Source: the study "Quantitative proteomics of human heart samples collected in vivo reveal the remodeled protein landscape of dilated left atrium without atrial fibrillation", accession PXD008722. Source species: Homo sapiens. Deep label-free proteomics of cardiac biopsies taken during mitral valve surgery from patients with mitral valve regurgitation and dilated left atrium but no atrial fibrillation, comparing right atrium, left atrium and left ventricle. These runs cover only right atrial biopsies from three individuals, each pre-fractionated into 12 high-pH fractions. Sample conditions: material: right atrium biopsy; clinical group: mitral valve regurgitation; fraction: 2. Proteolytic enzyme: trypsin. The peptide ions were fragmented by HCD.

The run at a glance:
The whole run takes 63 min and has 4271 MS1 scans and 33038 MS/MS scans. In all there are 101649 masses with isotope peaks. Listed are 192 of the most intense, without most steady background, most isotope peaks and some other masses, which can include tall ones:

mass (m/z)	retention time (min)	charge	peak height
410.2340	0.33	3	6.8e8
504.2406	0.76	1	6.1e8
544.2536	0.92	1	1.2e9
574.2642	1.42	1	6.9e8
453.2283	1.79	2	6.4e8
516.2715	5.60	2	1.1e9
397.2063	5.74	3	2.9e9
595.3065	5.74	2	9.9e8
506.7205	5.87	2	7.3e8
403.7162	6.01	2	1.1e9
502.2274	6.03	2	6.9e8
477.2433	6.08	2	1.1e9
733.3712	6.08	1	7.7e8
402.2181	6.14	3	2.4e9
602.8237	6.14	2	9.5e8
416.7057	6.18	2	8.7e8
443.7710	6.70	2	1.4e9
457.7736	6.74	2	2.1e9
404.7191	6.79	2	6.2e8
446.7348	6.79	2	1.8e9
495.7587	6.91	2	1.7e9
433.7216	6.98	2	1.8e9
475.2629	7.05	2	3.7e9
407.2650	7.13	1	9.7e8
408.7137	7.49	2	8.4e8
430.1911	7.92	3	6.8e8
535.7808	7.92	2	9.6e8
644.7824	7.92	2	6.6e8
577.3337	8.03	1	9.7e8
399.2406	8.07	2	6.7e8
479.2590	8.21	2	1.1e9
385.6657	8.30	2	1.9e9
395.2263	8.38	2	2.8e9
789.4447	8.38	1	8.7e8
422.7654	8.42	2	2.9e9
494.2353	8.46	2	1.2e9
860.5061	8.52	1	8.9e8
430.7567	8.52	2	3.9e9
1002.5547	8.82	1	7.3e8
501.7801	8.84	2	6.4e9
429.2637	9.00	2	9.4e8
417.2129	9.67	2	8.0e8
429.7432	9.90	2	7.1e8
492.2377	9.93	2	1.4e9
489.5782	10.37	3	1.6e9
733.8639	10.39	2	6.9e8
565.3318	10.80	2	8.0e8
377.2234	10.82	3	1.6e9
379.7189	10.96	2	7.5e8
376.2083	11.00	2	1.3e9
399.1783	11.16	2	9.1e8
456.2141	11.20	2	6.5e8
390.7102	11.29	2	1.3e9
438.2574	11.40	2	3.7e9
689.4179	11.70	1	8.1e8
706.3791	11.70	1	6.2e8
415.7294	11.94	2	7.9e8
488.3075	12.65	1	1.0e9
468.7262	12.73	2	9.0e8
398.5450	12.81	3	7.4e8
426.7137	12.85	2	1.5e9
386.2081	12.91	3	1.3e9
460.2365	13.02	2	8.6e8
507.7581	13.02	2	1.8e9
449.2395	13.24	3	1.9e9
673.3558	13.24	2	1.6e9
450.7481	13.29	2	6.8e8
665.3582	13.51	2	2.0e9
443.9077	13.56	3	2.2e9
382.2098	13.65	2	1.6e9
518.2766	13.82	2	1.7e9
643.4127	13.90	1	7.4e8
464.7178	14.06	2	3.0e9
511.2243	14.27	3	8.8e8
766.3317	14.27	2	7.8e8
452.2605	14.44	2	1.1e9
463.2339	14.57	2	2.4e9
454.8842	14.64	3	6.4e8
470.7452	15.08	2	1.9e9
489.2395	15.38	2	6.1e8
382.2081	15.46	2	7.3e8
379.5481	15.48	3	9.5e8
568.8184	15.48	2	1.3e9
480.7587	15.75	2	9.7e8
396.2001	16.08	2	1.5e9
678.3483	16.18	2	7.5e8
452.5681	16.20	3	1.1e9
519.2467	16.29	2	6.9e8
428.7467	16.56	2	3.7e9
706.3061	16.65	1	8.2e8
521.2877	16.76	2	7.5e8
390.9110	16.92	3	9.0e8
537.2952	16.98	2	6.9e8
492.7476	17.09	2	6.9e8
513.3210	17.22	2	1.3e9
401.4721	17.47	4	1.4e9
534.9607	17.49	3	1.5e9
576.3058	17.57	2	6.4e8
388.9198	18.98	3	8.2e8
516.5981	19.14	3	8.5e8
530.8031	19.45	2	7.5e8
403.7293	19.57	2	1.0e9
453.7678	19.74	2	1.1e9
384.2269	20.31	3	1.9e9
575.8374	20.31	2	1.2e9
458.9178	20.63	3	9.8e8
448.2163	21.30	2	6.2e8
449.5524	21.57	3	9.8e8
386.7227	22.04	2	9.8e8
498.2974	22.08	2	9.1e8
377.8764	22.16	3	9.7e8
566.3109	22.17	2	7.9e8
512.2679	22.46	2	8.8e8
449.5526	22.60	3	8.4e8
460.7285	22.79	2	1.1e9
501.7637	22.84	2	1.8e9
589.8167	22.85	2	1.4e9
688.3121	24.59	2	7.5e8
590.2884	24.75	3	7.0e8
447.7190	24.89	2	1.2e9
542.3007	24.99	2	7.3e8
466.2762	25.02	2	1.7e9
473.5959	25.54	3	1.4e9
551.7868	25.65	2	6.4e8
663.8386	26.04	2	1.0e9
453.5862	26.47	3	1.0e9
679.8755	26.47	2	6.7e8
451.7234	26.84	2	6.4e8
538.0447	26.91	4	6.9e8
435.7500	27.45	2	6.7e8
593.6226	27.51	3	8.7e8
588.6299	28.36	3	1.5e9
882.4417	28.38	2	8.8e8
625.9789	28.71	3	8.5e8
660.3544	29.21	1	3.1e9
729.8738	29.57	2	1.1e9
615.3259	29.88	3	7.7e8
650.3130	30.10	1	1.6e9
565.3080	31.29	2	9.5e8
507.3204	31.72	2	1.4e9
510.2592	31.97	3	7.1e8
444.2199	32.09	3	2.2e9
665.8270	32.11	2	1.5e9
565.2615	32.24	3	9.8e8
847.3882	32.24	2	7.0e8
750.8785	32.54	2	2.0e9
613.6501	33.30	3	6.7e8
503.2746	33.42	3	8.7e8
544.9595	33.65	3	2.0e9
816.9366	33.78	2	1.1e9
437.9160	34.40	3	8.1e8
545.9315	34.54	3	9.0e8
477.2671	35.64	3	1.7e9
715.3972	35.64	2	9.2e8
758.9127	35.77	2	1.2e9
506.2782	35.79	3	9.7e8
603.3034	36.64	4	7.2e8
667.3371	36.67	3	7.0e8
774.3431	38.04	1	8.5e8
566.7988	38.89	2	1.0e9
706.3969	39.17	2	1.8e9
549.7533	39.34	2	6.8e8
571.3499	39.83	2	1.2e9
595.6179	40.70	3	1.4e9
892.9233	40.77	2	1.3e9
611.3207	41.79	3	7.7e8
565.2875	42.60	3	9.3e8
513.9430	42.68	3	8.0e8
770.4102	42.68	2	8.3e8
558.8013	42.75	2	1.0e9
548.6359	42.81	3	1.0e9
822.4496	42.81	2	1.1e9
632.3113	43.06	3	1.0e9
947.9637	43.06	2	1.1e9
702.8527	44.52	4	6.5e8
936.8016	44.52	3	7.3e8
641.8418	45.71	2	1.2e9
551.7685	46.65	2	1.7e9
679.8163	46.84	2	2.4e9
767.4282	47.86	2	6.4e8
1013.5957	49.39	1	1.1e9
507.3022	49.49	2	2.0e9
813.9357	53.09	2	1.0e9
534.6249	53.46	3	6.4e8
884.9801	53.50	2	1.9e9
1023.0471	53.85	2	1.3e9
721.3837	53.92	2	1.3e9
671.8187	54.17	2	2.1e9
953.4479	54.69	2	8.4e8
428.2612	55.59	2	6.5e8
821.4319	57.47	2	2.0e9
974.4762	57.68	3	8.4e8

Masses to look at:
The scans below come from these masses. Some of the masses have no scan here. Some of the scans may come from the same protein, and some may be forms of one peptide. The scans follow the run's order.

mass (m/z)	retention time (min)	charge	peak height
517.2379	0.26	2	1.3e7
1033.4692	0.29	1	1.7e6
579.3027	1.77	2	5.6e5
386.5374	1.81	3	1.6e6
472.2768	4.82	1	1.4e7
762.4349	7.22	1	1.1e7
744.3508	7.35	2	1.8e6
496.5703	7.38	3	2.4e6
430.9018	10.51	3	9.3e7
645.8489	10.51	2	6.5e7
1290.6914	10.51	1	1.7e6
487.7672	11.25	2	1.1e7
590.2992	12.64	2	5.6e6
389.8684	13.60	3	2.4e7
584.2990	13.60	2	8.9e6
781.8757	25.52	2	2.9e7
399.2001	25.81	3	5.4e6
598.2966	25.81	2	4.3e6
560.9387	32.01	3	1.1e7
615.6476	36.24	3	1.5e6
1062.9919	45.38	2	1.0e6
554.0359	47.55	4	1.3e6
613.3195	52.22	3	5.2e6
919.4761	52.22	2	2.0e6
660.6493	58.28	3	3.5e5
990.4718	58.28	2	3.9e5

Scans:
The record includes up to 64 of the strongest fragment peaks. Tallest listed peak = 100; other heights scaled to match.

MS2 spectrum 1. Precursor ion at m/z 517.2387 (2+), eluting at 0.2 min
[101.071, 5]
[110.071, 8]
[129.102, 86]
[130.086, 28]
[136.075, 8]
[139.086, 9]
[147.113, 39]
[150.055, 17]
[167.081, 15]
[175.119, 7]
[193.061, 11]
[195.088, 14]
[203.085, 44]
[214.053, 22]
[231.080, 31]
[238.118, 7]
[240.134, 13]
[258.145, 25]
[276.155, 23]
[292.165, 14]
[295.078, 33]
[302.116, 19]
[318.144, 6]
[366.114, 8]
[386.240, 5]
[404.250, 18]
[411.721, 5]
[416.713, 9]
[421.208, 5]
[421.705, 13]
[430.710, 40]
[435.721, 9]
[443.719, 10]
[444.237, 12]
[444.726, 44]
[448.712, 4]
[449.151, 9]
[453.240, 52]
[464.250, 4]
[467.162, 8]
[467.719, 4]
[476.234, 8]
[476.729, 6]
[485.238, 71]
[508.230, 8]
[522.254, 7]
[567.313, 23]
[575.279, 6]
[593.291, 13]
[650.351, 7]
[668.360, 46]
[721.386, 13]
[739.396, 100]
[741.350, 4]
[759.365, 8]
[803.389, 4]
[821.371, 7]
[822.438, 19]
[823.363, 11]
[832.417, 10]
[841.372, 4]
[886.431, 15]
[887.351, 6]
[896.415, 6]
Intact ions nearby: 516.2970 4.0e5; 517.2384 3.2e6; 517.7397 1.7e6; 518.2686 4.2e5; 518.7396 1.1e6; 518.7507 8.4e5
Peak labels: 129.102 -> y1-H2O | 130.086 -> y1-NH3 | 136.075 -> imm. Y | 147.113 -> y1 | 231.080 -> b2-CH4SO | 258.145 -> y2-H2O | 276.155 -> y2 | 295.078 -> b2 | 302.116 -> b3-CH4SO | 366.114 -> b3 | 386.240 -> y3-H2O | 404.250 -> y3 | 411.721 -> y7-CH4SO 2+ | 421.208 -> int YKE | 443.719 -> y7 2+ | 449.151 -> b4-H2O | 464.250 -> int ATYK | 467.162 -> b4 | 485.238 -> precursor-CH4SO 2+ | 508.230 -> precursor-H2O 2+ | 522.254 -> int TYKE | 567.313 -> y4 | 650.351 -> y5-H2O | 668.360 -> y5 | 721.386 -> y6-H2O | 739.396 -> y6 | 822.438 -> y7-CH4SO | 823.363 -> b7-CH4SO | 886.431 -> y7
First choice: M[Oxidation]M[Oxidation]ATYKEK, very strong, 99%
Source protein: Succinate dehydrogenase [ubiquinone] iron-sulfur subunit, mitochondrial (SDHB, P21912)

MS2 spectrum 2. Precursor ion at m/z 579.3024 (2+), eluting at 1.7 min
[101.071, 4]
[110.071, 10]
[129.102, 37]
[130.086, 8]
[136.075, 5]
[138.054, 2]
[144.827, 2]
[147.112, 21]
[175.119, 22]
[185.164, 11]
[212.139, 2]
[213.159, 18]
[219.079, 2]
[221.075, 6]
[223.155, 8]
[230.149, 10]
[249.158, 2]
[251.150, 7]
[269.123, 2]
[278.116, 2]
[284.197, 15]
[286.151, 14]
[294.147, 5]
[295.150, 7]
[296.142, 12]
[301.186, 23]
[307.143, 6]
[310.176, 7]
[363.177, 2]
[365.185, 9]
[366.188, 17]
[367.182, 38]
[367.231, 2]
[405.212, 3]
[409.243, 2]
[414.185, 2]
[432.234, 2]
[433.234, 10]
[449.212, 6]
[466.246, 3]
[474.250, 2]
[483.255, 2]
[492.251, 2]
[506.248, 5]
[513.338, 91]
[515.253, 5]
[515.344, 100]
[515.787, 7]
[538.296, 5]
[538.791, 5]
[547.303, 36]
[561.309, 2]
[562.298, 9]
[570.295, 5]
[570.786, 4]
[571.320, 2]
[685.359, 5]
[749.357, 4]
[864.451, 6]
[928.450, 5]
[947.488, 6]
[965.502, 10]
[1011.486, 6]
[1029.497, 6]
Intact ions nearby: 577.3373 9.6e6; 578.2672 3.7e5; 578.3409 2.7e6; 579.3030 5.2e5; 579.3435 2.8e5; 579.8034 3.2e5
Peak labels: 129.102 -> y1-H2O | 130.086 -> y1-NH3 | 136.075 -> imm. Y | 147.112 -> y1 | 212.139 -> b2-H2O | 230.149 -> b2 | 310.176 -> y2 | 409.243 -> y3 | 483.255 -> y8-CH4SO 2+ | 506.248 -> b8 2+ | 515.253 -> y8 2+ | 547.303 -> precursor-CH4SO 2+ | 570.295 -> precursor-H2O 2+ | 570.786 -> precursor-NH3 2+ | 685.359 -> b6-CH4SO | 749.357 -> b6 | 864.451 -> y7-CH4SO | 928.450 -> y7 | 947.488 -> b8-CH4SO | 965.502 -> y8-CH4SO | 1011.486 -> b8 | 1029.497 -> y8
First choice: KTTM[Oxidation]RDVYK, strong, 90%
Source protein: Rab GDP dissociation inhibitor beta (GDI2, P50395)

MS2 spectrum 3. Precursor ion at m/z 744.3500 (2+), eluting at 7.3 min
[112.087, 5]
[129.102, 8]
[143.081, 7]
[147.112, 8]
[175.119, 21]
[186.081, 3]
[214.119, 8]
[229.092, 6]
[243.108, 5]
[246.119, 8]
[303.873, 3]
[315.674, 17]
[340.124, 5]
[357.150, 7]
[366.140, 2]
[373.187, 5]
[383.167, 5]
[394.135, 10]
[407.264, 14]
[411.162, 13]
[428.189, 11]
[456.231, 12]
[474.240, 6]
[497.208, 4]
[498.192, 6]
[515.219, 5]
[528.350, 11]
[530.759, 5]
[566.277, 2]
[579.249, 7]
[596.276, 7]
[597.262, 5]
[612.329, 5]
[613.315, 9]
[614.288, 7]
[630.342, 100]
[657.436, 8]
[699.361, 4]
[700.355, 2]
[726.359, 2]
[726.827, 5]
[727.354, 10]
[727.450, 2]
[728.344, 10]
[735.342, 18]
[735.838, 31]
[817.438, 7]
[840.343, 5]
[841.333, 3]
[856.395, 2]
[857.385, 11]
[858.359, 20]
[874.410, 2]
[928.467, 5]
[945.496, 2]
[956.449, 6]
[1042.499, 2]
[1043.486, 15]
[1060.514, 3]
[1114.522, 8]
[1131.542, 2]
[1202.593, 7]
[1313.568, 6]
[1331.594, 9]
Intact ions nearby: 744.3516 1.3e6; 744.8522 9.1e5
Peak labels: 112.087 -> imm. R-NH3 | 175.119 -> y1 | 229.092 -> b3 | 243.108 -> int NQ | 340.124 -> b4-NH3 | 357.150 -> b4 | 373.187 -> y7 2+ | 411.162 -> b5-NH3 | 428.189 -> b5 | 497.208 -> b6-H2O | 498.192 -> b6-NH3 | 515.219 -> b6 | 530.759 -> y10 2+ | 566.277 -> y11 2+ | 596.276 -> b7-H2O | 597.262 -> b7-NH3 | 613.315 -> y6-NH3 | 614.288 -> b7 | 630.342 -> y6 | 728.344 -> y7-NH3 | 735.342 -> precursor-H2O 2+ | 735.838 -> precursor-NH3 2+ | 840.343 -> b9-H2O | 841.333 -> b9-NH3 | 856.395 -> y8-H2O | 857.385 -> y8-NH3 | 858.359 -> b9 | 874.410 -> y8 | 956.449 -> y9-NH3 | 1042.499 -> y10-H2O | 1043.486 -> y10-NH3 | 1060.514 -> y10 | 1114.522 -> y11-NH3 | 1131.542 -> y11 | 1313.568 -> b14
First choice: GGNQASVEN[Deamidated]GNAGRR, very strong, 99%
Source protein: Extracellular superoxide dismutase [Cu-Zn] (SOD3, P08294)

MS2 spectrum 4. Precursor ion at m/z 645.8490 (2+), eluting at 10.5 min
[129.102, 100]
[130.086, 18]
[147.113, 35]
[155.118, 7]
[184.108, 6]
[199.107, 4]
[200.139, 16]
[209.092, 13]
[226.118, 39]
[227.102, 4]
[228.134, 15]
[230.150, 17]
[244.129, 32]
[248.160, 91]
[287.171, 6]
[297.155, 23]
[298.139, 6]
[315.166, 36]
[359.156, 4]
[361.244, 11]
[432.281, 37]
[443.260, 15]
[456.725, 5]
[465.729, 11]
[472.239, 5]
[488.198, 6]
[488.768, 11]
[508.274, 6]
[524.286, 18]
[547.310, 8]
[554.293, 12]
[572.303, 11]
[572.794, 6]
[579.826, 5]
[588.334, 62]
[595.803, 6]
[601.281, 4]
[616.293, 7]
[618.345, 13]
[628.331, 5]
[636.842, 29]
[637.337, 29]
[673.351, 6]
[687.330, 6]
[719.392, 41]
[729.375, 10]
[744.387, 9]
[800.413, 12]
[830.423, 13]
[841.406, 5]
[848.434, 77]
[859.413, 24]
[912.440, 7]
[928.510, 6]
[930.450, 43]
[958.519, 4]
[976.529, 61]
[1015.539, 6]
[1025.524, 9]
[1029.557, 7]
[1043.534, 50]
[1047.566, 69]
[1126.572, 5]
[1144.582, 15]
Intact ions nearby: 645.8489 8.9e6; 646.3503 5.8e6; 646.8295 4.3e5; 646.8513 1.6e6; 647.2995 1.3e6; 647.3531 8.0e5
Peak labels: 129.102 -> y1-H2O | 130.086 -> y1-NH3 | 147.113 -> y1 | 200.139 -> int KA | 226.118 -> b2-H2O | 227.102 -> b2-NH3 | 230.150 -> y2-H2O | 244.129 -> b2 | 248.160 -> y2 | 287.171 -> a3 | 297.155 -> b3-H2O | 298.139 -> b3-NH3 | 315.166 -> b3 | 359.156 -> int TADA | 361.244 -> y3 | 432.281 -> y4 | 443.260 -> b4 | 456.725 -> b9-H2O 2+ | 465.729 -> b9 2+ | 488.768 -> y9 2+ | 524.286 -> y10 2+ | 547.310 -> y5 | 554.293 -> b5-H2O | 572.303 -> b5 | 572.794 -> b11 2+ | 579.826 -> y11-NH3 2+ | 588.334 -> y11 2+ | 618.345 -> y6 | 636.842 -> precursor-H2O 2+ | 637.337 -> precursor-NH3 2+ | 673.351 -> b6 | 719.392 -> y7 | 744.387 -> b7 | 830.423 -> y8-H2O | 841.406 -> b8-H2O | 848.434 -> y8 | 859.413 -> b8 | 912.440 -> b9-H2O | 930.450 -> b9 | 958.519 -> y9-H2O | 976.529 -> y9 | 1015.539 -> a10 | 1025.524 -> b10-H2O | 1029.557 -> y10-H2O | 1043.534 -> b10 | 1047.566 -> y10 | 1126.572 -> b11-H2O | 1144.582 -> b11
First choice: DKAKETADAITK, very strong, 99%
Source protein: Receptor expression-enhancing protein 5 (REEP5, Q00765)

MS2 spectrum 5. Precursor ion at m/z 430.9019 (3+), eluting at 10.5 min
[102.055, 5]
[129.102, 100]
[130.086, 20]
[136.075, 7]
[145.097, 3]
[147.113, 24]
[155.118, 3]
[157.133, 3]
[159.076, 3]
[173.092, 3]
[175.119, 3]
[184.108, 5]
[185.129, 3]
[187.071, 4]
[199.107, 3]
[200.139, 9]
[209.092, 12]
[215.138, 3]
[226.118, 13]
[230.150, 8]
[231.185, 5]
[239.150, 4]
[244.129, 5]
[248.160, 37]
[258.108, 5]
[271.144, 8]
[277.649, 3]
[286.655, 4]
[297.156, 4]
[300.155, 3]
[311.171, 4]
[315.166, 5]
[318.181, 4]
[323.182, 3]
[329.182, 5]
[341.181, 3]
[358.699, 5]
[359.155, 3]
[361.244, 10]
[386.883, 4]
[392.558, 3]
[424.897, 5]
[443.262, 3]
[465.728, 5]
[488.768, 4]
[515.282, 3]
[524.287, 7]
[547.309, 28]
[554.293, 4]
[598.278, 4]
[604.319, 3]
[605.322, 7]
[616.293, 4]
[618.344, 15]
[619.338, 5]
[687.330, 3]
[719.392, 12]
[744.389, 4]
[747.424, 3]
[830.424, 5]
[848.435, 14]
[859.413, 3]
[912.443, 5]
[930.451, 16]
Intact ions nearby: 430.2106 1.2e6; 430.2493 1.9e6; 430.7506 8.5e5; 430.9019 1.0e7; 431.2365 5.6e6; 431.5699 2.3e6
The same neutral mass as scan 4, at another charge and at about the same time. Shared peaks include that scan's y2, y3, y5, y6, y7, y8, y9 2+ and y10 2+.
Peak labels: 102.055 -> imm. E | 129.102 -> y1-H2O | 130.086 -> y1-NH3 | 145.097 -> int TA-CO | 147.113 -> y1 | 157.133 -> int AI-CO | 159.076 -> int AD-CO | 173.092 -> int TA | 185.129 -> int AI | 187.071 -> int AD | 200.139 -> int KA | 215.138 -> int IT | 226.118 -> b2-H2O | 230.150 -> y2-H2O | 244.129 -> b2 | 248.160 -> y2 | 258.108 -> int ADA | 277.649 -> b5-H2O 2+ | 286.655 -> b5 2+ | 297.156 -> b3-H2O | 300.155 -> int DAI | 311.171 -> int AKE-H2O | 315.166 -> b3 | 329.182 -> int AKE | 359.155 -> int TADA | 361.244 -> y3 | 392.558 -> y11 3+ | 424.897 -> precursor-H2O 3+ | 443.262 -> b4 | 465.728 -> b9 2+ | 488.768 -> y9 2+ | 515.282 -> y10-H2O 2+ | 524.287 -> y10 2+ | 547.309 -> y5 | 554.293 -> b5-H2O | 618.344 -> y6 | 719.392 -> y7 | 744.389 -> b7 | 830.424 -> y8-H2O | 848.435 -> y8 | 859.413 -> b8 | 912.443 -> b9-H2O | 930.451 -> b9
First choice: DKAKETADAITK, very strong, 99%
Source protein: Receptor expression-enhancing protein 5 (REEP5, Q00765)

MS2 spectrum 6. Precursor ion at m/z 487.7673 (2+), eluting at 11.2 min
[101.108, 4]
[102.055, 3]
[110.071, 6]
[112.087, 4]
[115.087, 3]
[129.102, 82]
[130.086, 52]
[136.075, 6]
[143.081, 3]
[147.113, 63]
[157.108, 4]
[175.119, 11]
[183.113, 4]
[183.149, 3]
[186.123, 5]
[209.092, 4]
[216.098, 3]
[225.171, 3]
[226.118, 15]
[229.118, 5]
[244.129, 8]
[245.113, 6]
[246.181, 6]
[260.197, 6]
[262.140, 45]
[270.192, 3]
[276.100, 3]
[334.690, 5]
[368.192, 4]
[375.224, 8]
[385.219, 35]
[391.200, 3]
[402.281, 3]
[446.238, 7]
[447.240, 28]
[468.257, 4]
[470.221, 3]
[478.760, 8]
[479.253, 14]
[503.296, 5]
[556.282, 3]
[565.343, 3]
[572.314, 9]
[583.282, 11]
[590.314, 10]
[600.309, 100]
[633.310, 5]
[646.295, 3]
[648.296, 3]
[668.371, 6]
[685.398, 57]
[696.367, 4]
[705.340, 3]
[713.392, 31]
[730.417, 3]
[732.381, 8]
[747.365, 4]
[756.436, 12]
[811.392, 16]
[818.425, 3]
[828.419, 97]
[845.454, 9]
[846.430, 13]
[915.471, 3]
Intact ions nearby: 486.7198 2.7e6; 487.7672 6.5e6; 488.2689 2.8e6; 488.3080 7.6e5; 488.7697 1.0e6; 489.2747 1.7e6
Peak labels: 101.108 -> imm. K | 112.087 -> imm. R-NH3 | 129.102 -> y1-H2O | 130.086 -> y1-NH3 | 147.113 -> y1 | 216.098 -> int TN | 229.118 -> int ID | 244.129 -> y2-H2O | 245.113 -> y2-NH3 | 262.140 -> y2 | 270.192 -> b2 | 368.192 -> b3-NH3 | 375.224 -> y3 | 385.219 -> b3 | 468.257 -> b4-H2O | 478.760 -> precursor-H2O 2+ | 479.253 -> precursor-NH3 2+ | 572.314 -> a5 | 583.282 -> b5-NH3 | 590.314 -> y5 | 600.309 -> b5 | 685.398 -> a6 | 696.367 -> b6-NH3 | 705.340 -> y6 | 713.392 -> b6 | 811.392 -> b7-NH3 | 818.425 -> y7 | 828.419 -> b7
First choice: RIDTNLN[Deamidated]K, very strong, 99%
Source protein: Succinate dehydrogenase [ubiquinone] iron-sulfur subunit, mitochondrial (SDHB, P21912)

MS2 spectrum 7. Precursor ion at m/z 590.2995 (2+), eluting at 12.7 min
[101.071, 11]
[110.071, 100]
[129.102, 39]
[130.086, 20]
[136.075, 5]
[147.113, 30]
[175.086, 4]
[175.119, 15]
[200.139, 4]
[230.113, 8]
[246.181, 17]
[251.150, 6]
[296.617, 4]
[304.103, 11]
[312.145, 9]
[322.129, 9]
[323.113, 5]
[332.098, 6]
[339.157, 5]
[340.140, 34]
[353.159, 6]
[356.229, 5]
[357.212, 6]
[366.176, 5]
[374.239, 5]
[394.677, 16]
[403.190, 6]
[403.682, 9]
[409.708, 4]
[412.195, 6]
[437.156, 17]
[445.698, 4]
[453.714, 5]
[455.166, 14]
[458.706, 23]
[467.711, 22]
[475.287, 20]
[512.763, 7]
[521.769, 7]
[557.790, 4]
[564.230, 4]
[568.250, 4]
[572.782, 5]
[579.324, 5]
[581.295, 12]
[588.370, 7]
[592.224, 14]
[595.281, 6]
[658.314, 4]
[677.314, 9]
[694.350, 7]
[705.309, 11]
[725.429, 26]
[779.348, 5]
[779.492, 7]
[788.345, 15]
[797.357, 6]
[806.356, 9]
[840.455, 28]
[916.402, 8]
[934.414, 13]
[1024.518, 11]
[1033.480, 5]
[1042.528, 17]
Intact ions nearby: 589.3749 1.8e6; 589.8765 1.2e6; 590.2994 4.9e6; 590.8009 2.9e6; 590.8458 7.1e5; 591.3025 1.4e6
Peak labels: 101.071 -> imm. Q | 110.071 -> imm. H | 129.102 -> y1-H2O | 130.086 -> y1-NH3 | 147.113 -> y1 | 230.113 -> int TQ | 246.181 -> y2 | 251.150 -> int HL | 296.617 -> b4 2+ | 312.145 -> a2 | 322.129 -> b2-H2O | 340.140 -> b2 | 353.159 -> b5 2+ | 356.229 -> y3-H2O | 357.212 -> y3-NH3 | 366.176 -> int DHL | 374.239 -> y3 | 394.677 -> b6-H2O 2+ | 403.682 -> b6 2+ | 437.156 -> b3-H2O | 455.166 -> b3 | 458.706 -> b7-H2O 2+ | 467.711 -> b7 2+ | 475.287 -> y4 | 512.763 -> y8-H2O 2+ | 521.769 -> y8 2+ | 564.230 -> a4 | 568.250 -> int W[Oxidation]DHL | 581.295 -> precursor-H2O 2+ | 588.370 -> y5 | 592.224 -> b4 | 677.314 -> a5 | 705.309 -> b5 | 725.429 -> y6 | 788.345 -> b6-H2O | 806.356 -> b6 | 840.455 -> y7 | 916.402 -> b7-H2O | 934.414 -> b7 | 1024.518 -> y8-H2O | 1033.480 -> b8 | 1042.528 -> y8
First choice: HW[Oxidation]DHLTQVK, strong, 90%
Source protein: Enoyl-CoA hydratase, mitochondrial (ECHS1, P30084)

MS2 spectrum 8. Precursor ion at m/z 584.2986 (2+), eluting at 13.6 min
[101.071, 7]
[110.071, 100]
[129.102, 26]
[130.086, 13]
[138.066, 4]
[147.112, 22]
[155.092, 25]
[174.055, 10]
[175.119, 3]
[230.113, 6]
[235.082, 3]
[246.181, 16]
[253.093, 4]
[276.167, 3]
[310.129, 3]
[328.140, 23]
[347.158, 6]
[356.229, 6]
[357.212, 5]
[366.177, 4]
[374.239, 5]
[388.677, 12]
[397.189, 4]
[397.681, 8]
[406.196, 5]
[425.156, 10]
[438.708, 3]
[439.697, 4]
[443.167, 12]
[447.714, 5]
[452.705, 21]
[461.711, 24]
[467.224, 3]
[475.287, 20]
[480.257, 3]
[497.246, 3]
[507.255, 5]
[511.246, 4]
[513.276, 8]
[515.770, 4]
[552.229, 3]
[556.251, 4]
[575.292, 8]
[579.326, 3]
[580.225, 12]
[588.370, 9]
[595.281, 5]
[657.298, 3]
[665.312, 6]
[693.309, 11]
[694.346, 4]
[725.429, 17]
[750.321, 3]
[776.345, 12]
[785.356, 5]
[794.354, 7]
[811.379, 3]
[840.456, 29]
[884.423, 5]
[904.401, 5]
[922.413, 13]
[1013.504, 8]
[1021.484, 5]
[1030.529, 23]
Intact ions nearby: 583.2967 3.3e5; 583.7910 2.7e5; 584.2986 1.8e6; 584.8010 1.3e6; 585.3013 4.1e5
Compared with scan 7, this peptide measures about 12.00 Da lighter. The peaks in common include scan 7's y1, y2, y3, y4, y5, y6 and y7. Shifted by that mass, divided by the ion's charge: scan 7's b2 to 328.140, b3 to 443.167, b4 to 580.225, b5 to 693.309, b5 2+ to 347.158.
Peak labels: 101.071 -> imm. Q | 110.071 -> imm. H | 129.102 -> y1-H2O | 130.086 -> y1-NH3 | 147.112 -> y1 | 230.113 -> int TQ | 246.181 -> y2 | 253.093 -> int DH | 310.129 -> b2-H2O | 328.140 -> b2 | 347.158 -> b5 2+ | 356.229 -> y3-H2O | 357.212 -> y3-NH3 | 366.177 -> int DHL | 374.239 -> y3 | 388.677 -> b6-H2O 2+ | 397.681 -> b6 2+ | 425.156 -> b3-H2O | 443.167 -> b3 | 452.705 -> b7-H2O 2+ | 461.711 -> b7 2+ | 467.224 -> int DHLT | 475.287 -> y4 | 480.257 -> int HLTQ | 507.255 -> y8-NH3 2+ | 511.246 -> b8 2+ | 515.770 -> y8 2+ | 552.229 -> a4 | 556.251 -> int W[Trp->Kynurenin]DHL | 575.292 -> precursor-H2O 2+ | 580.225 -> b4 | 588.370 -> y5 | 665.312 -> a5 | 693.309 -> b5 | 725.429 -> y6 | 776.345 -> b6-H2O | 794.354 -> b6 | 840.456 -> y7 | 904.401 -> b7-H2O | 922.413 -> b7 | 1013.504 -> y8-NH3 | 1021.484 -> b8 | 1030.529 -> y8
First choice: HW[Trp->Kynurenin]DHLTQVK, strong, 90%
Source protein: Enoyl-CoA hydratase, mitochondrial (ECHS1, P30084)

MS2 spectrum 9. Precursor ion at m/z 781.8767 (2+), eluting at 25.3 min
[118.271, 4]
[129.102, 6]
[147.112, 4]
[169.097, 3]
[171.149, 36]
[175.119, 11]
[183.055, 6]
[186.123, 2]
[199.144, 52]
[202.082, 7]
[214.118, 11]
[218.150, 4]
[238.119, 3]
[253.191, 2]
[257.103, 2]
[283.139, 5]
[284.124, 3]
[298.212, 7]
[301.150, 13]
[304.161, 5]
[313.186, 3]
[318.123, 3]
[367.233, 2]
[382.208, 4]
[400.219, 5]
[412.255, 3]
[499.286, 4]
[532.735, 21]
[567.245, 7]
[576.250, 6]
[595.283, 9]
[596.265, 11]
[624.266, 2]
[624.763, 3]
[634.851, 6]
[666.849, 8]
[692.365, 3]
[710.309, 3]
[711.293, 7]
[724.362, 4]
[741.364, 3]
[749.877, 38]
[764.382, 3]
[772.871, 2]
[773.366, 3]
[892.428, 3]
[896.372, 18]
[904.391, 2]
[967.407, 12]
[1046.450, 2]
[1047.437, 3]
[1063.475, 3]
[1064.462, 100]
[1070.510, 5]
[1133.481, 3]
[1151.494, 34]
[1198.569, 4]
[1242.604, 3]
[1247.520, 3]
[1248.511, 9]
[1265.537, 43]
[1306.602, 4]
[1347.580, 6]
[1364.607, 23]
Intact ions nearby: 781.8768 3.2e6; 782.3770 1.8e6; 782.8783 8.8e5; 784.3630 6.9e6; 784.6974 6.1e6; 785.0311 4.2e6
Peak labels: 169.097 -> int PA | 171.149 -> a2 | 175.119 -> y1 | 186.123 -> int VN-CO | 199.144 -> b2 | 202.082 -> int NS | 214.118 -> int VN | 283.139 -> int PAN | 298.212 -> b3 | 301.150 -> int VNS | 304.161 -> y2 | 313.186 -> int VVN | 400.219 -> int VVNS | 412.255 -> b4 | 499.286 -> b5 | 532.735 -> y9 2+ | 567.245 -> y10-H2O 2+ | 576.250 -> y10 2+ | 596.265 -> y4 | 624.266 -> y11-H2O 2+ | 624.763 -> y11-NH3 2+ | 711.293 -> y5 | 772.871 -> precursor-H2O 2+ | 773.366 -> precursor-NH3 2+ | 896.372 -> y7 | 967.407 -> y8 | 1046.450 -> y9-H2O | 1047.437 -> y9-NH3 | 1064.462 -> y9 | 1133.481 -> y10-H2O | 1151.494 -> y10 | 1247.520 -> y11-H2O | 1248.511 -> y11-NH3 | 1265.537 -> y11 | 1347.580 -> y12-NH3 | 1364.607 -> y12
First choice: VVVNSPANADYQ[Deamidated]ER, moderate, 75%; or VVVNSPAN[Deamidated]ADYQER, very weak, 20%
The peaks do not settle the modification site.
Source protein: Isoform 2 of LIM domain-binding protein 3 (LDB3, O75112-2)

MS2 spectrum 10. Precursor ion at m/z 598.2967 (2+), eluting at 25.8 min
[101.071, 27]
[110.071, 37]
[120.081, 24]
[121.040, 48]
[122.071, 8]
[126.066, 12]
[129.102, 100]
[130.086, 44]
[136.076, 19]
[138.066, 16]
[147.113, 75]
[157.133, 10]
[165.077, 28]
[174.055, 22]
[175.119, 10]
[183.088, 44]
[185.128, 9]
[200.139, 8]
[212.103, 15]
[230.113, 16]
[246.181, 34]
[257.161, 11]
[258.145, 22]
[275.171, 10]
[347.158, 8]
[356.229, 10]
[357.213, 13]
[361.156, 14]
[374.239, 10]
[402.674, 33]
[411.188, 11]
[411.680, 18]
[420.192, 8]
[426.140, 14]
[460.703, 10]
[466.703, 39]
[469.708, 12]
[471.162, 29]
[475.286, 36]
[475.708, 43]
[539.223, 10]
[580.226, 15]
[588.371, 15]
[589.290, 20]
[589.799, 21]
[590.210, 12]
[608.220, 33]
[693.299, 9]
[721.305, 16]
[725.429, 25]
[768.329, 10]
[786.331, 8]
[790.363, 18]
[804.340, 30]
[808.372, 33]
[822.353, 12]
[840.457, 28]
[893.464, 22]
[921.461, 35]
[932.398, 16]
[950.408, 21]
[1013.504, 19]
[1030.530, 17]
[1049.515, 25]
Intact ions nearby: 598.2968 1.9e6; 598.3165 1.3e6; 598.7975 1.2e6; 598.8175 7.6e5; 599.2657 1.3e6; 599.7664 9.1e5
Against scan 7, the neutral mass is about 15.99 Da heavier. Shared peaks include that scan's y1, y2, y3, y4, y5, y6 and y7. Moved by the same mass, divided by the ion's charge: scan 7's b3 to 471.162, b4 to 608.220, b5 to 721.305, b5 2+ to 361.156, b6 to 822.353.
Peak labels: 101.071 -> imm. Q | 110.071 -> imm. H | 129.102 -> y1-H2O | 130.086 -> y1-NH3 | 147.113 -> y1 | 212.103 -> int TQ-H2O | 230.113 -> int TQ | 246.181 -> y2 | 356.229 -> y3-H2O | 357.213 -> y3-NH3 | 361.156 -> b5 2+ | 374.239 -> y3 | 402.674 -> b6-H2O 2+ | 411.680 -> b6 2+ | 466.703 -> b7-H2O 2+ | 471.162 -> b3 | 475.286 -> y4 | 475.708 -> b7 2+ | 580.226 -> a4 | 588.371 -> y5 | 589.290 -> precursor-H2O 2+ | 590.210 -> b4-H2O | 608.220 -> b4 | 721.305 -> b5 | 725.429 -> y6 | 804.340 -> b6-H2O | 822.353 -> b6 | 840.457 -> y7 | 932.398 -> b7-H2O | 950.408 -> b7
First choice: HW[Dioxidation]DHLTQVK, strong, 90%
Source protein: Enoyl-CoA hydratase, mitochondrial (ECHS1, P30084)

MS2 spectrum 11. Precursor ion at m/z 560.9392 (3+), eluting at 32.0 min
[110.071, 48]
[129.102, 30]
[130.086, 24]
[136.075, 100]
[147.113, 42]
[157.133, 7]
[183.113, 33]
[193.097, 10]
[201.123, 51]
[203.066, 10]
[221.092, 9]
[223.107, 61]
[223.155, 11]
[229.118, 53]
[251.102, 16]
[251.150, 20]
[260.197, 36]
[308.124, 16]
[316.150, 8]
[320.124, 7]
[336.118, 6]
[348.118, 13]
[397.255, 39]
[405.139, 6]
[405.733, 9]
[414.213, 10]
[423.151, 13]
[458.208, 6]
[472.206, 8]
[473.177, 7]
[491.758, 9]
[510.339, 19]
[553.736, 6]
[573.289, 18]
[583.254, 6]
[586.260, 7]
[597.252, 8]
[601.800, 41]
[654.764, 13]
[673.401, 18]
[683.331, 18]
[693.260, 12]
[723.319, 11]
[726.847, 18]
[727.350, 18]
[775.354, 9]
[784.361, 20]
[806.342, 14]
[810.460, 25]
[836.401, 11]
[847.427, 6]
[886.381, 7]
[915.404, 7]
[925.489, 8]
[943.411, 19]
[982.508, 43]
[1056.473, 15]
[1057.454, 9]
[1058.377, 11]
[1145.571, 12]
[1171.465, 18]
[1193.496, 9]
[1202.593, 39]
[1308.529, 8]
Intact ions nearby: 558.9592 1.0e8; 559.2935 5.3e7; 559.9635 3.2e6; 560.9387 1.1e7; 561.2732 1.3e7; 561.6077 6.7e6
Peak labels: 110.071 -> imm. H | 129.102 -> y1-H2O | 130.086 -> y1-NH3 | 147.113 -> y1 | 201.123 -> a2 | 229.118 -> b2 | 260.197 -> y2 | 316.150 -> b3 | 491.758 -> y8-H2O 2+ | 510.339 -> y4 | 654.764 -> b11 2+ | 683.331 -> y11 2+ | 726.847 -> y12 2+ | 727.350 -> y12 2+ isotope | 982.508 -> y8-H2O | 1171.465 -> b10 | 1308.529 -> b11
First choice: DLSMFSQNM[Oxidation]THIIK, very weak, 30%; or DLSM[Oxidation]FSQNMTHIIK, very weak, 10%
The peaks do not settle the modification site.
Source protein: Collagen alpha-6(VI) chain (COL6A6, A6NMZ7), if the peptide is right

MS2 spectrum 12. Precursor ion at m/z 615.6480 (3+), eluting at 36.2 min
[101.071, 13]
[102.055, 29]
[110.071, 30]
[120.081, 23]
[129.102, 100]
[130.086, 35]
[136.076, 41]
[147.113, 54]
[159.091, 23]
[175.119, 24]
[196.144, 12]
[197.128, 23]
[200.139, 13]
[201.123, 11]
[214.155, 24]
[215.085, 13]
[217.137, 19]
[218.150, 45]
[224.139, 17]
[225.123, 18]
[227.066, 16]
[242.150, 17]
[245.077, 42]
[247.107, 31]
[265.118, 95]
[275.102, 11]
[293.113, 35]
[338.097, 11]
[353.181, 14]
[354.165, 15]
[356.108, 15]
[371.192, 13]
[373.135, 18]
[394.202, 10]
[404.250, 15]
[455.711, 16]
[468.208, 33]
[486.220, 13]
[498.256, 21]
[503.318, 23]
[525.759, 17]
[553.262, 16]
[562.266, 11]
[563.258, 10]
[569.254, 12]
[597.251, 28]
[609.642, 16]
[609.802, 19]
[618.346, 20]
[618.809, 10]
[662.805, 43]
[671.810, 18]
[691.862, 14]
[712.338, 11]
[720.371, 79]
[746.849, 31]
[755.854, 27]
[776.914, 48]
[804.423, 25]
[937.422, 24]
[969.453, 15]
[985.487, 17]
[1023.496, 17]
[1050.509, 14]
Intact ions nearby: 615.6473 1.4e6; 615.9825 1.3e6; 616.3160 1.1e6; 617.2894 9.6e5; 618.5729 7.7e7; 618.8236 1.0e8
Peak labels: 102.055 -> a1 | 110.071 -> imm. H | 129.102 -> y1-H2O | 130.086 -> y1-NH3 | 136.076 -> imm. Y | 147.113 -> y1 | 159.091 -> imm. W | 200.139 -> y2-H2O | 201.123 -> y2-NH3 | 218.150 -> y2 | 265.118 -> a2 | 275.102 -> b2-H2O | 293.113 -> b2 | 394.202 -> y7-NH3 2+ | 404.250 -> y4 | 455.711 -> b8-H2O 2+ | 503.318 -> y5 | 609.642 -> precursor-H2O 3+ | 618.346 -> y6 | 662.805 -> b11-H2O 2+ | 671.810 -> b11 2+ | 691.862 -> y12 2+ | 712.338 -> b12-H2O 2+ | 720.371 -> y13 2+ | 755.854 -> b13-H2O 2+ | 776.914 -> y14 2+ | 804.423 -> y7 | 1023.496 -> b9-H2O
First choice: EYIGHRDGIWDVSVAK, very strong, 99%
Source protein: WD repeat-containing protein 37 (WDR37, Q9Y2I8)

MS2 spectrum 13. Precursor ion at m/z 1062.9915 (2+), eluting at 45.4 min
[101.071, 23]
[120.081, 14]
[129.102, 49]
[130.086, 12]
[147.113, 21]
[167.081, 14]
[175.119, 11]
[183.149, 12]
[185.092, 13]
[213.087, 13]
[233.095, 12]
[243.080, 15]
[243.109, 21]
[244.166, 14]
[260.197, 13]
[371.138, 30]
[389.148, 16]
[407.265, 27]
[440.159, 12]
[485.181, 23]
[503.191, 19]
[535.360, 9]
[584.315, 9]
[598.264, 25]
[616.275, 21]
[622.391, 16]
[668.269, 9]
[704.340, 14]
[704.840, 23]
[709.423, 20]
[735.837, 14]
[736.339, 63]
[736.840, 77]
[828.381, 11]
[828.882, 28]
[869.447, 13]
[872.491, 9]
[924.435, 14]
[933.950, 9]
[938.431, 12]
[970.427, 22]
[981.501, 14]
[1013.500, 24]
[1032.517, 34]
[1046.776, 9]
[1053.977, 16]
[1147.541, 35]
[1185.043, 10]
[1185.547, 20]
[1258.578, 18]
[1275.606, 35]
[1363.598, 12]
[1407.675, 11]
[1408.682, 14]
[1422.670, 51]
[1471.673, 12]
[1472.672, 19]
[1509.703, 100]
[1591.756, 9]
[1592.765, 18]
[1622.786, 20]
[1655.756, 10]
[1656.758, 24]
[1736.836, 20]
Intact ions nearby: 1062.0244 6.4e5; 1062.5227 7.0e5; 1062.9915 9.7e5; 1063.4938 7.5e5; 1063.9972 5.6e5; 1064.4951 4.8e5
Peak labels: 101.071 -> imm. Q | 120.081 -> imm. F | 129.102 -> y1-H2O | 130.086 -> y1-NH3 | 147.113 -> y1 | 233.095 -> a2 | 243.080 -> b2-H2O | 243.109 -> int QN | 260.197 -> y2 | 371.138 -> b3-H2O | 389.148 -> b3 | 407.265 -> y3 | 485.181 -> b4-H2O | 503.191 -> b4 | 535.360 -> y4 | 598.264 -> b5-H2O | 616.275 -> b5 | 622.391 -> y5 | 709.423 -> y6 | 872.491 -> y7 | 924.435 -> y15-NH3 2+ | 1032.517 -> y8 | 1053.977 -> precursor-H2O 2+ | 1147.541 -> y9 | 1258.578 -> y10-NH3 | 1275.606 -> y10 | 1422.670 -> y11 | 1509.703 -> y12 | 1622.786 -> y13 | 1736.836 -> y14
First choice: EMQNLSFQDC[Carbamidomethyl]YSSKFLK, very strong, 99%
Source protein: Enoyl-CoA hydratase, mitochondrial (ECHS1, P30084)

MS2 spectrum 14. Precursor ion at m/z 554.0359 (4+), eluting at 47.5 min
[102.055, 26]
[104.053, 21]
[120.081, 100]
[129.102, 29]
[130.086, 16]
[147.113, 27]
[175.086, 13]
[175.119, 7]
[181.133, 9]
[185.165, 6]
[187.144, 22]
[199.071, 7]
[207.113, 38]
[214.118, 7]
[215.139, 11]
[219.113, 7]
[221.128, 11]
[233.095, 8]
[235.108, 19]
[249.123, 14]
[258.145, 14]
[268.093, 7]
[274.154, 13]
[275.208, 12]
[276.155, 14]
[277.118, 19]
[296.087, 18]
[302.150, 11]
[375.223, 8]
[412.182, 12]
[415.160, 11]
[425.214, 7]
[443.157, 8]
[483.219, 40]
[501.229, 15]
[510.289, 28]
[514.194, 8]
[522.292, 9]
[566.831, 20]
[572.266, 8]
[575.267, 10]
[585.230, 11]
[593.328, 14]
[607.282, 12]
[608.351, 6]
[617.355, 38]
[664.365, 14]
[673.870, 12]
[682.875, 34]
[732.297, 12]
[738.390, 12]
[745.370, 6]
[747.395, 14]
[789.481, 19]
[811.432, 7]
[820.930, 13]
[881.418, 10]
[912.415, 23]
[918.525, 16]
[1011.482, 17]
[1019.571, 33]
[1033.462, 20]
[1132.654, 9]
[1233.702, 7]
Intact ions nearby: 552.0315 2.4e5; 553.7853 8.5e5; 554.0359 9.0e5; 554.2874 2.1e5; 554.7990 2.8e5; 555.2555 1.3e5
Peak labels: 102.055 -> a1 | 104.053 -> imm. M | 120.081 -> imm. F | 129.102 -> y1-H2O | 130.086 -> y1-NH3 | 147.113 -> y1 | 187.144 -> int TL-CO | 199.071 -> b2-H2O | 214.118 -> int VN | 215.139 -> int TL | 219.113 -> int AF | 233.095 -> int MT | 249.123 -> int FE-CO | 258.145 -> int EK | 275.208 -> y2 | 277.118 -> int FE | 412.182 -> b4-H2O | 483.219 -> b5-H2O | 501.229 -> b5 | 510.289 -> y9 2+ | 566.831 -> y10 2+ | 572.266 -> b6 | 608.351 -> y11-H2O 2+ | 617.355 -> y11 2+ | 673.870 -> y12-H2O 2+ | 682.875 -> y12 2+ | 738.390 -> y13-H2O 2+ | 747.395 -> y13 2+ | 789.481 -> y7 | 820.930 -> y14 2+ | 918.525 -> y8 | 1019.571 -> y9 | 1132.654 -> y10 | 1233.702 -> y11
First choice: ESVNAAFEMTLTEGSKLEKK at M+1, very strong, 99%
Source protein: Enoyl-CoA hydratase, mitochondrial (ECHS1, P30084)

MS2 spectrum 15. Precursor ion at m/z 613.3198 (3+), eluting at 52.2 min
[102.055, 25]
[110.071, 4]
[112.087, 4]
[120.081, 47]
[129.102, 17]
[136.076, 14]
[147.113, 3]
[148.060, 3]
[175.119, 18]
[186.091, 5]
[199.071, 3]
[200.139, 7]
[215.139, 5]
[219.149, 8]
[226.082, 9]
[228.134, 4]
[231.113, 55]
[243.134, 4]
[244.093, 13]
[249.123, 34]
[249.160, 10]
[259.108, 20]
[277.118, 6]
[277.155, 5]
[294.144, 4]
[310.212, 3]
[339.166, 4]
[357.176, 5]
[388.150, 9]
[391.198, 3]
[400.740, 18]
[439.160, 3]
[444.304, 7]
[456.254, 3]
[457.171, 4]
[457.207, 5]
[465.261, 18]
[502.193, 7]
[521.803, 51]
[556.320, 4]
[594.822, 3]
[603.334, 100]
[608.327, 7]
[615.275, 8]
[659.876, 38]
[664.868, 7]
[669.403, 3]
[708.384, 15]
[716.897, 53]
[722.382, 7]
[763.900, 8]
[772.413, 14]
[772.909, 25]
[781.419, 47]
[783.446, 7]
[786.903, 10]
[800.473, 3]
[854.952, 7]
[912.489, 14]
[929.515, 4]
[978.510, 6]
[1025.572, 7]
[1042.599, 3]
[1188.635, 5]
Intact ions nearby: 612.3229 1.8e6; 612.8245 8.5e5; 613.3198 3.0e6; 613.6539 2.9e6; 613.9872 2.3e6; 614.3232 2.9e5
Peak labels: 102.055 -> a1 | 112.087 -> imm. R-NH3 | 120.081 -> imm. F | 136.076 -> imm. Y | 175.119 -> y1 | 200.139 -> int NL-CO | 215.139 -> int IE-CO | 226.082 -> int EN-H2O | 228.134 -> int NL | 243.134 -> int IE | 244.093 -> int EN | 249.123 -> a2 | 249.160 -> int LY-CO | 259.108 -> b2-H2O | 277.118 -> b2 | 277.155 -> int LY | 339.166 -> int ENL-H2O | 357.176 -> int ENL | 388.150 -> b3-H2O | 391.198 -> int NLY | 400.740 -> y6 2+ | 444.304 -> y3 | 456.254 -> y7-H2O 2+ | 465.261 -> y7 2+ | 502.193 -> b4-H2O | 521.803 -> y8 2+ | 556.320 -> y4-NH3 | 594.822 -> y9-NH3 2+ | 603.334 -> y9 2+ | 615.275 -> b5-H2O | 659.876 -> y10 2+ | 669.403 -> y5-NH3 | 708.384 -> y11-NH3 2+ | 716.897 -> y11 2+ | 772.413 -> y12-H2O 2+ | 772.909 -> y12-NH3 2+ | 781.419 -> y12 2+ | 783.446 -> y6-NH3 | 800.473 -> y6 | 854.952 -> y13 2+ | 912.489 -> y7-NH3 | 929.515 -> y7 | 1025.572 -> y8-NH3 | 1042.599 -> y8 | 1188.635 -> y9-NH3
First choice: EFENLYIENLELRR, very strong, 99%
Source protein: WD repeat-containing protein 37 (WDR37, Q9Y2I8)

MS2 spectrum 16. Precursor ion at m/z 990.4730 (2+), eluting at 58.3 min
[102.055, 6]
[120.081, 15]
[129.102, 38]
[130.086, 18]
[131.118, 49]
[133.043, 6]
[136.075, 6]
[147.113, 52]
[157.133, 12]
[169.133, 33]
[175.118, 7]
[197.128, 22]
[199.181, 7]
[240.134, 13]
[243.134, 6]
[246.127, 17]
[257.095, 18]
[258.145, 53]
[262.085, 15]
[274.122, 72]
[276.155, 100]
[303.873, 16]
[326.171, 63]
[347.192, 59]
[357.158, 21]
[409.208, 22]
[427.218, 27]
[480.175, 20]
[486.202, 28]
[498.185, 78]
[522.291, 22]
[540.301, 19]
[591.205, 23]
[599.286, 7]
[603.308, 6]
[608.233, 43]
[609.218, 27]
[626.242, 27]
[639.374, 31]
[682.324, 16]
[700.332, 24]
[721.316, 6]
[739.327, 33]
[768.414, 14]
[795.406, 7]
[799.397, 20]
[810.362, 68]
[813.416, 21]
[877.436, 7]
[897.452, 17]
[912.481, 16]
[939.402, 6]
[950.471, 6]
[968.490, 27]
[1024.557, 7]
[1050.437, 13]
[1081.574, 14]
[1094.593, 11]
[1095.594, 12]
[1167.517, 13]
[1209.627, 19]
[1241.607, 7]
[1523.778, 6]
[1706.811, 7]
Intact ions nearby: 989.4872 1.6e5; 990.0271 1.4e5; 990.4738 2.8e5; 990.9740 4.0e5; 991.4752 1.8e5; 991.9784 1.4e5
Peak labels: 102.055 -> imm. E | 129.102 -> y1-H2O | 130.086 -> y1-NH3 | 133.043 -> imm. C(cam) | 147.113 -> y1 | 169.133 -> int PV-CO | 197.128 -> int PV | 246.127 -> a2 | 258.145 -> y2-H2O | 274.122 -> b2 | 276.155 -> y2 | 326.171 -> int PVE | 347.192 -> y3 | 357.158 -> int C[Carbamidomethyl]PV | 427.218 -> int PVET | 480.175 -> y4-H2O | 486.202 -> int C[Carbamidomethyl]PVE | 498.185 -> y4 | 540.301 -> int PVETL | 599.286 -> b5 | 608.233 -> y5-H2O | 609.218 -> y5-NH3 | 626.242 -> y5 | 639.374 -> int PVETLV | 682.324 -> b6-H2O | 700.332 -> b6 | 721.316 -> y6-H2O | 739.327 -> y6 | 795.406 -> b7-H2O | 810.362 -> y7 | 813.416 -> b7 | 912.481 -> b8 | 939.402 -> y8 | 1050.437 -> y9-H2O | 1167.517 -> y10 | 1241.607 -> b11 | 1706.811 -> y15
First choice: IC[Carbamidomethyl]PVETLVEEAIQC[Trioxidation]AEK, strong, 90%
Source protein: Enoyl-CoA hydratase, mitochondrial (ECHS1, P30084)

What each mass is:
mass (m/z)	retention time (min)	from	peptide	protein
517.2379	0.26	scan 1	M[Oxidation]M[Oxidation]ATYKEK	SDHB
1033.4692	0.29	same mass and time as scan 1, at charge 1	M[Oxidation]M[Oxidation]ATYKEK	SDHB
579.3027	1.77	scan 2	KTTM[Oxidation]RDVYK	GDI2
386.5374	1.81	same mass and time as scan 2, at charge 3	KTTM[Oxidation]RDVYK	GDI2
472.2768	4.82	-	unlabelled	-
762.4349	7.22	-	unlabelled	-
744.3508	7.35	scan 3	GGNQASVEN[Deamidated]GNAGRR	SOD3
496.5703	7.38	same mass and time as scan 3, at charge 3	GGNQASVEN[Deamidated]GNAGRR	SOD3
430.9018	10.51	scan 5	DKAKETADAITK	REEP5
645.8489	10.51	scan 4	DKAKETADAITK	REEP5
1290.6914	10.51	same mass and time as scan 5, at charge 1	DKAKETADAITK	REEP5
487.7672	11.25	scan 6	RIDTNLN[Deamidated]K	SDHB
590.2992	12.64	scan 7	HW[Oxidation]DHLTQVK	ECHS1
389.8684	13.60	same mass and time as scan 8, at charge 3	HW[Trp->Kynurenin]DHLTQVK	ECHS1
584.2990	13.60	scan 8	HW[Trp->Kynurenin]DHLTQVK	ECHS1
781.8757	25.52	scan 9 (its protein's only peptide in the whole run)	VVVNSPANADYQ[Deamidated]ER (site uncertain)	LDB3 (rests on one peptide)
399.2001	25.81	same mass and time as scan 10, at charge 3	HW[Dioxidation]DHLTQVK	ECHS1
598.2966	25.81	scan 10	HW[Dioxidation]DHLTQVK	ECHS1
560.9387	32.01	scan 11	DLSMFSQNM[Oxidation]THIIK (only a guess)	COL6A6, if the peptide is right
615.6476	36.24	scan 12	EYIGHRDGIWDVSVAK	WDR37
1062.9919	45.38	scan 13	EMQNLSFQDC[Carbamidomethyl]YSSKFLK	ECHS1
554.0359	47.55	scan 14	ESVNAAFEMTLTEGSKLEKK at M+1	ECHS1
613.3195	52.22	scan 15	EFENLYIENLELRR	WDR37
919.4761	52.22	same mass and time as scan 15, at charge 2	EFENLYIENLELRR	WDR37
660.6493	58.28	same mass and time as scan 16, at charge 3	IC[Carbamidomethyl]PVETLVEEAIQC[Trioxidation]AEK	ECHS1
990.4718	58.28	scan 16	IC[Carbamidomethyl]PVETLVEEAIQC[Trioxidation]AEK	ECHS1

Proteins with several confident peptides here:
- Scans 1 and 6: 2 peptides of Succinate dehydrogenase [ubiquinone] iron-sulfur subunit, mitochondrial (SDHB, P21912). These scans cover residues 116-123 and 269-276 of its 280 residues.
- Scans 7, 8, 10, 13, 14 and 16: 4 peptides of Enoyl-CoA hydratase, mitochondrial (ECHS1, P30084). These scans cover residues 102-127, 212-228 and 242-261 of its 290 residues.
- Scans 12 and 15: 2 peptides of WD repeat-containing protein 37 (WDR37, Q9Y2I8). These scans cover residues 68-81 and 151-166 of its 494 residues.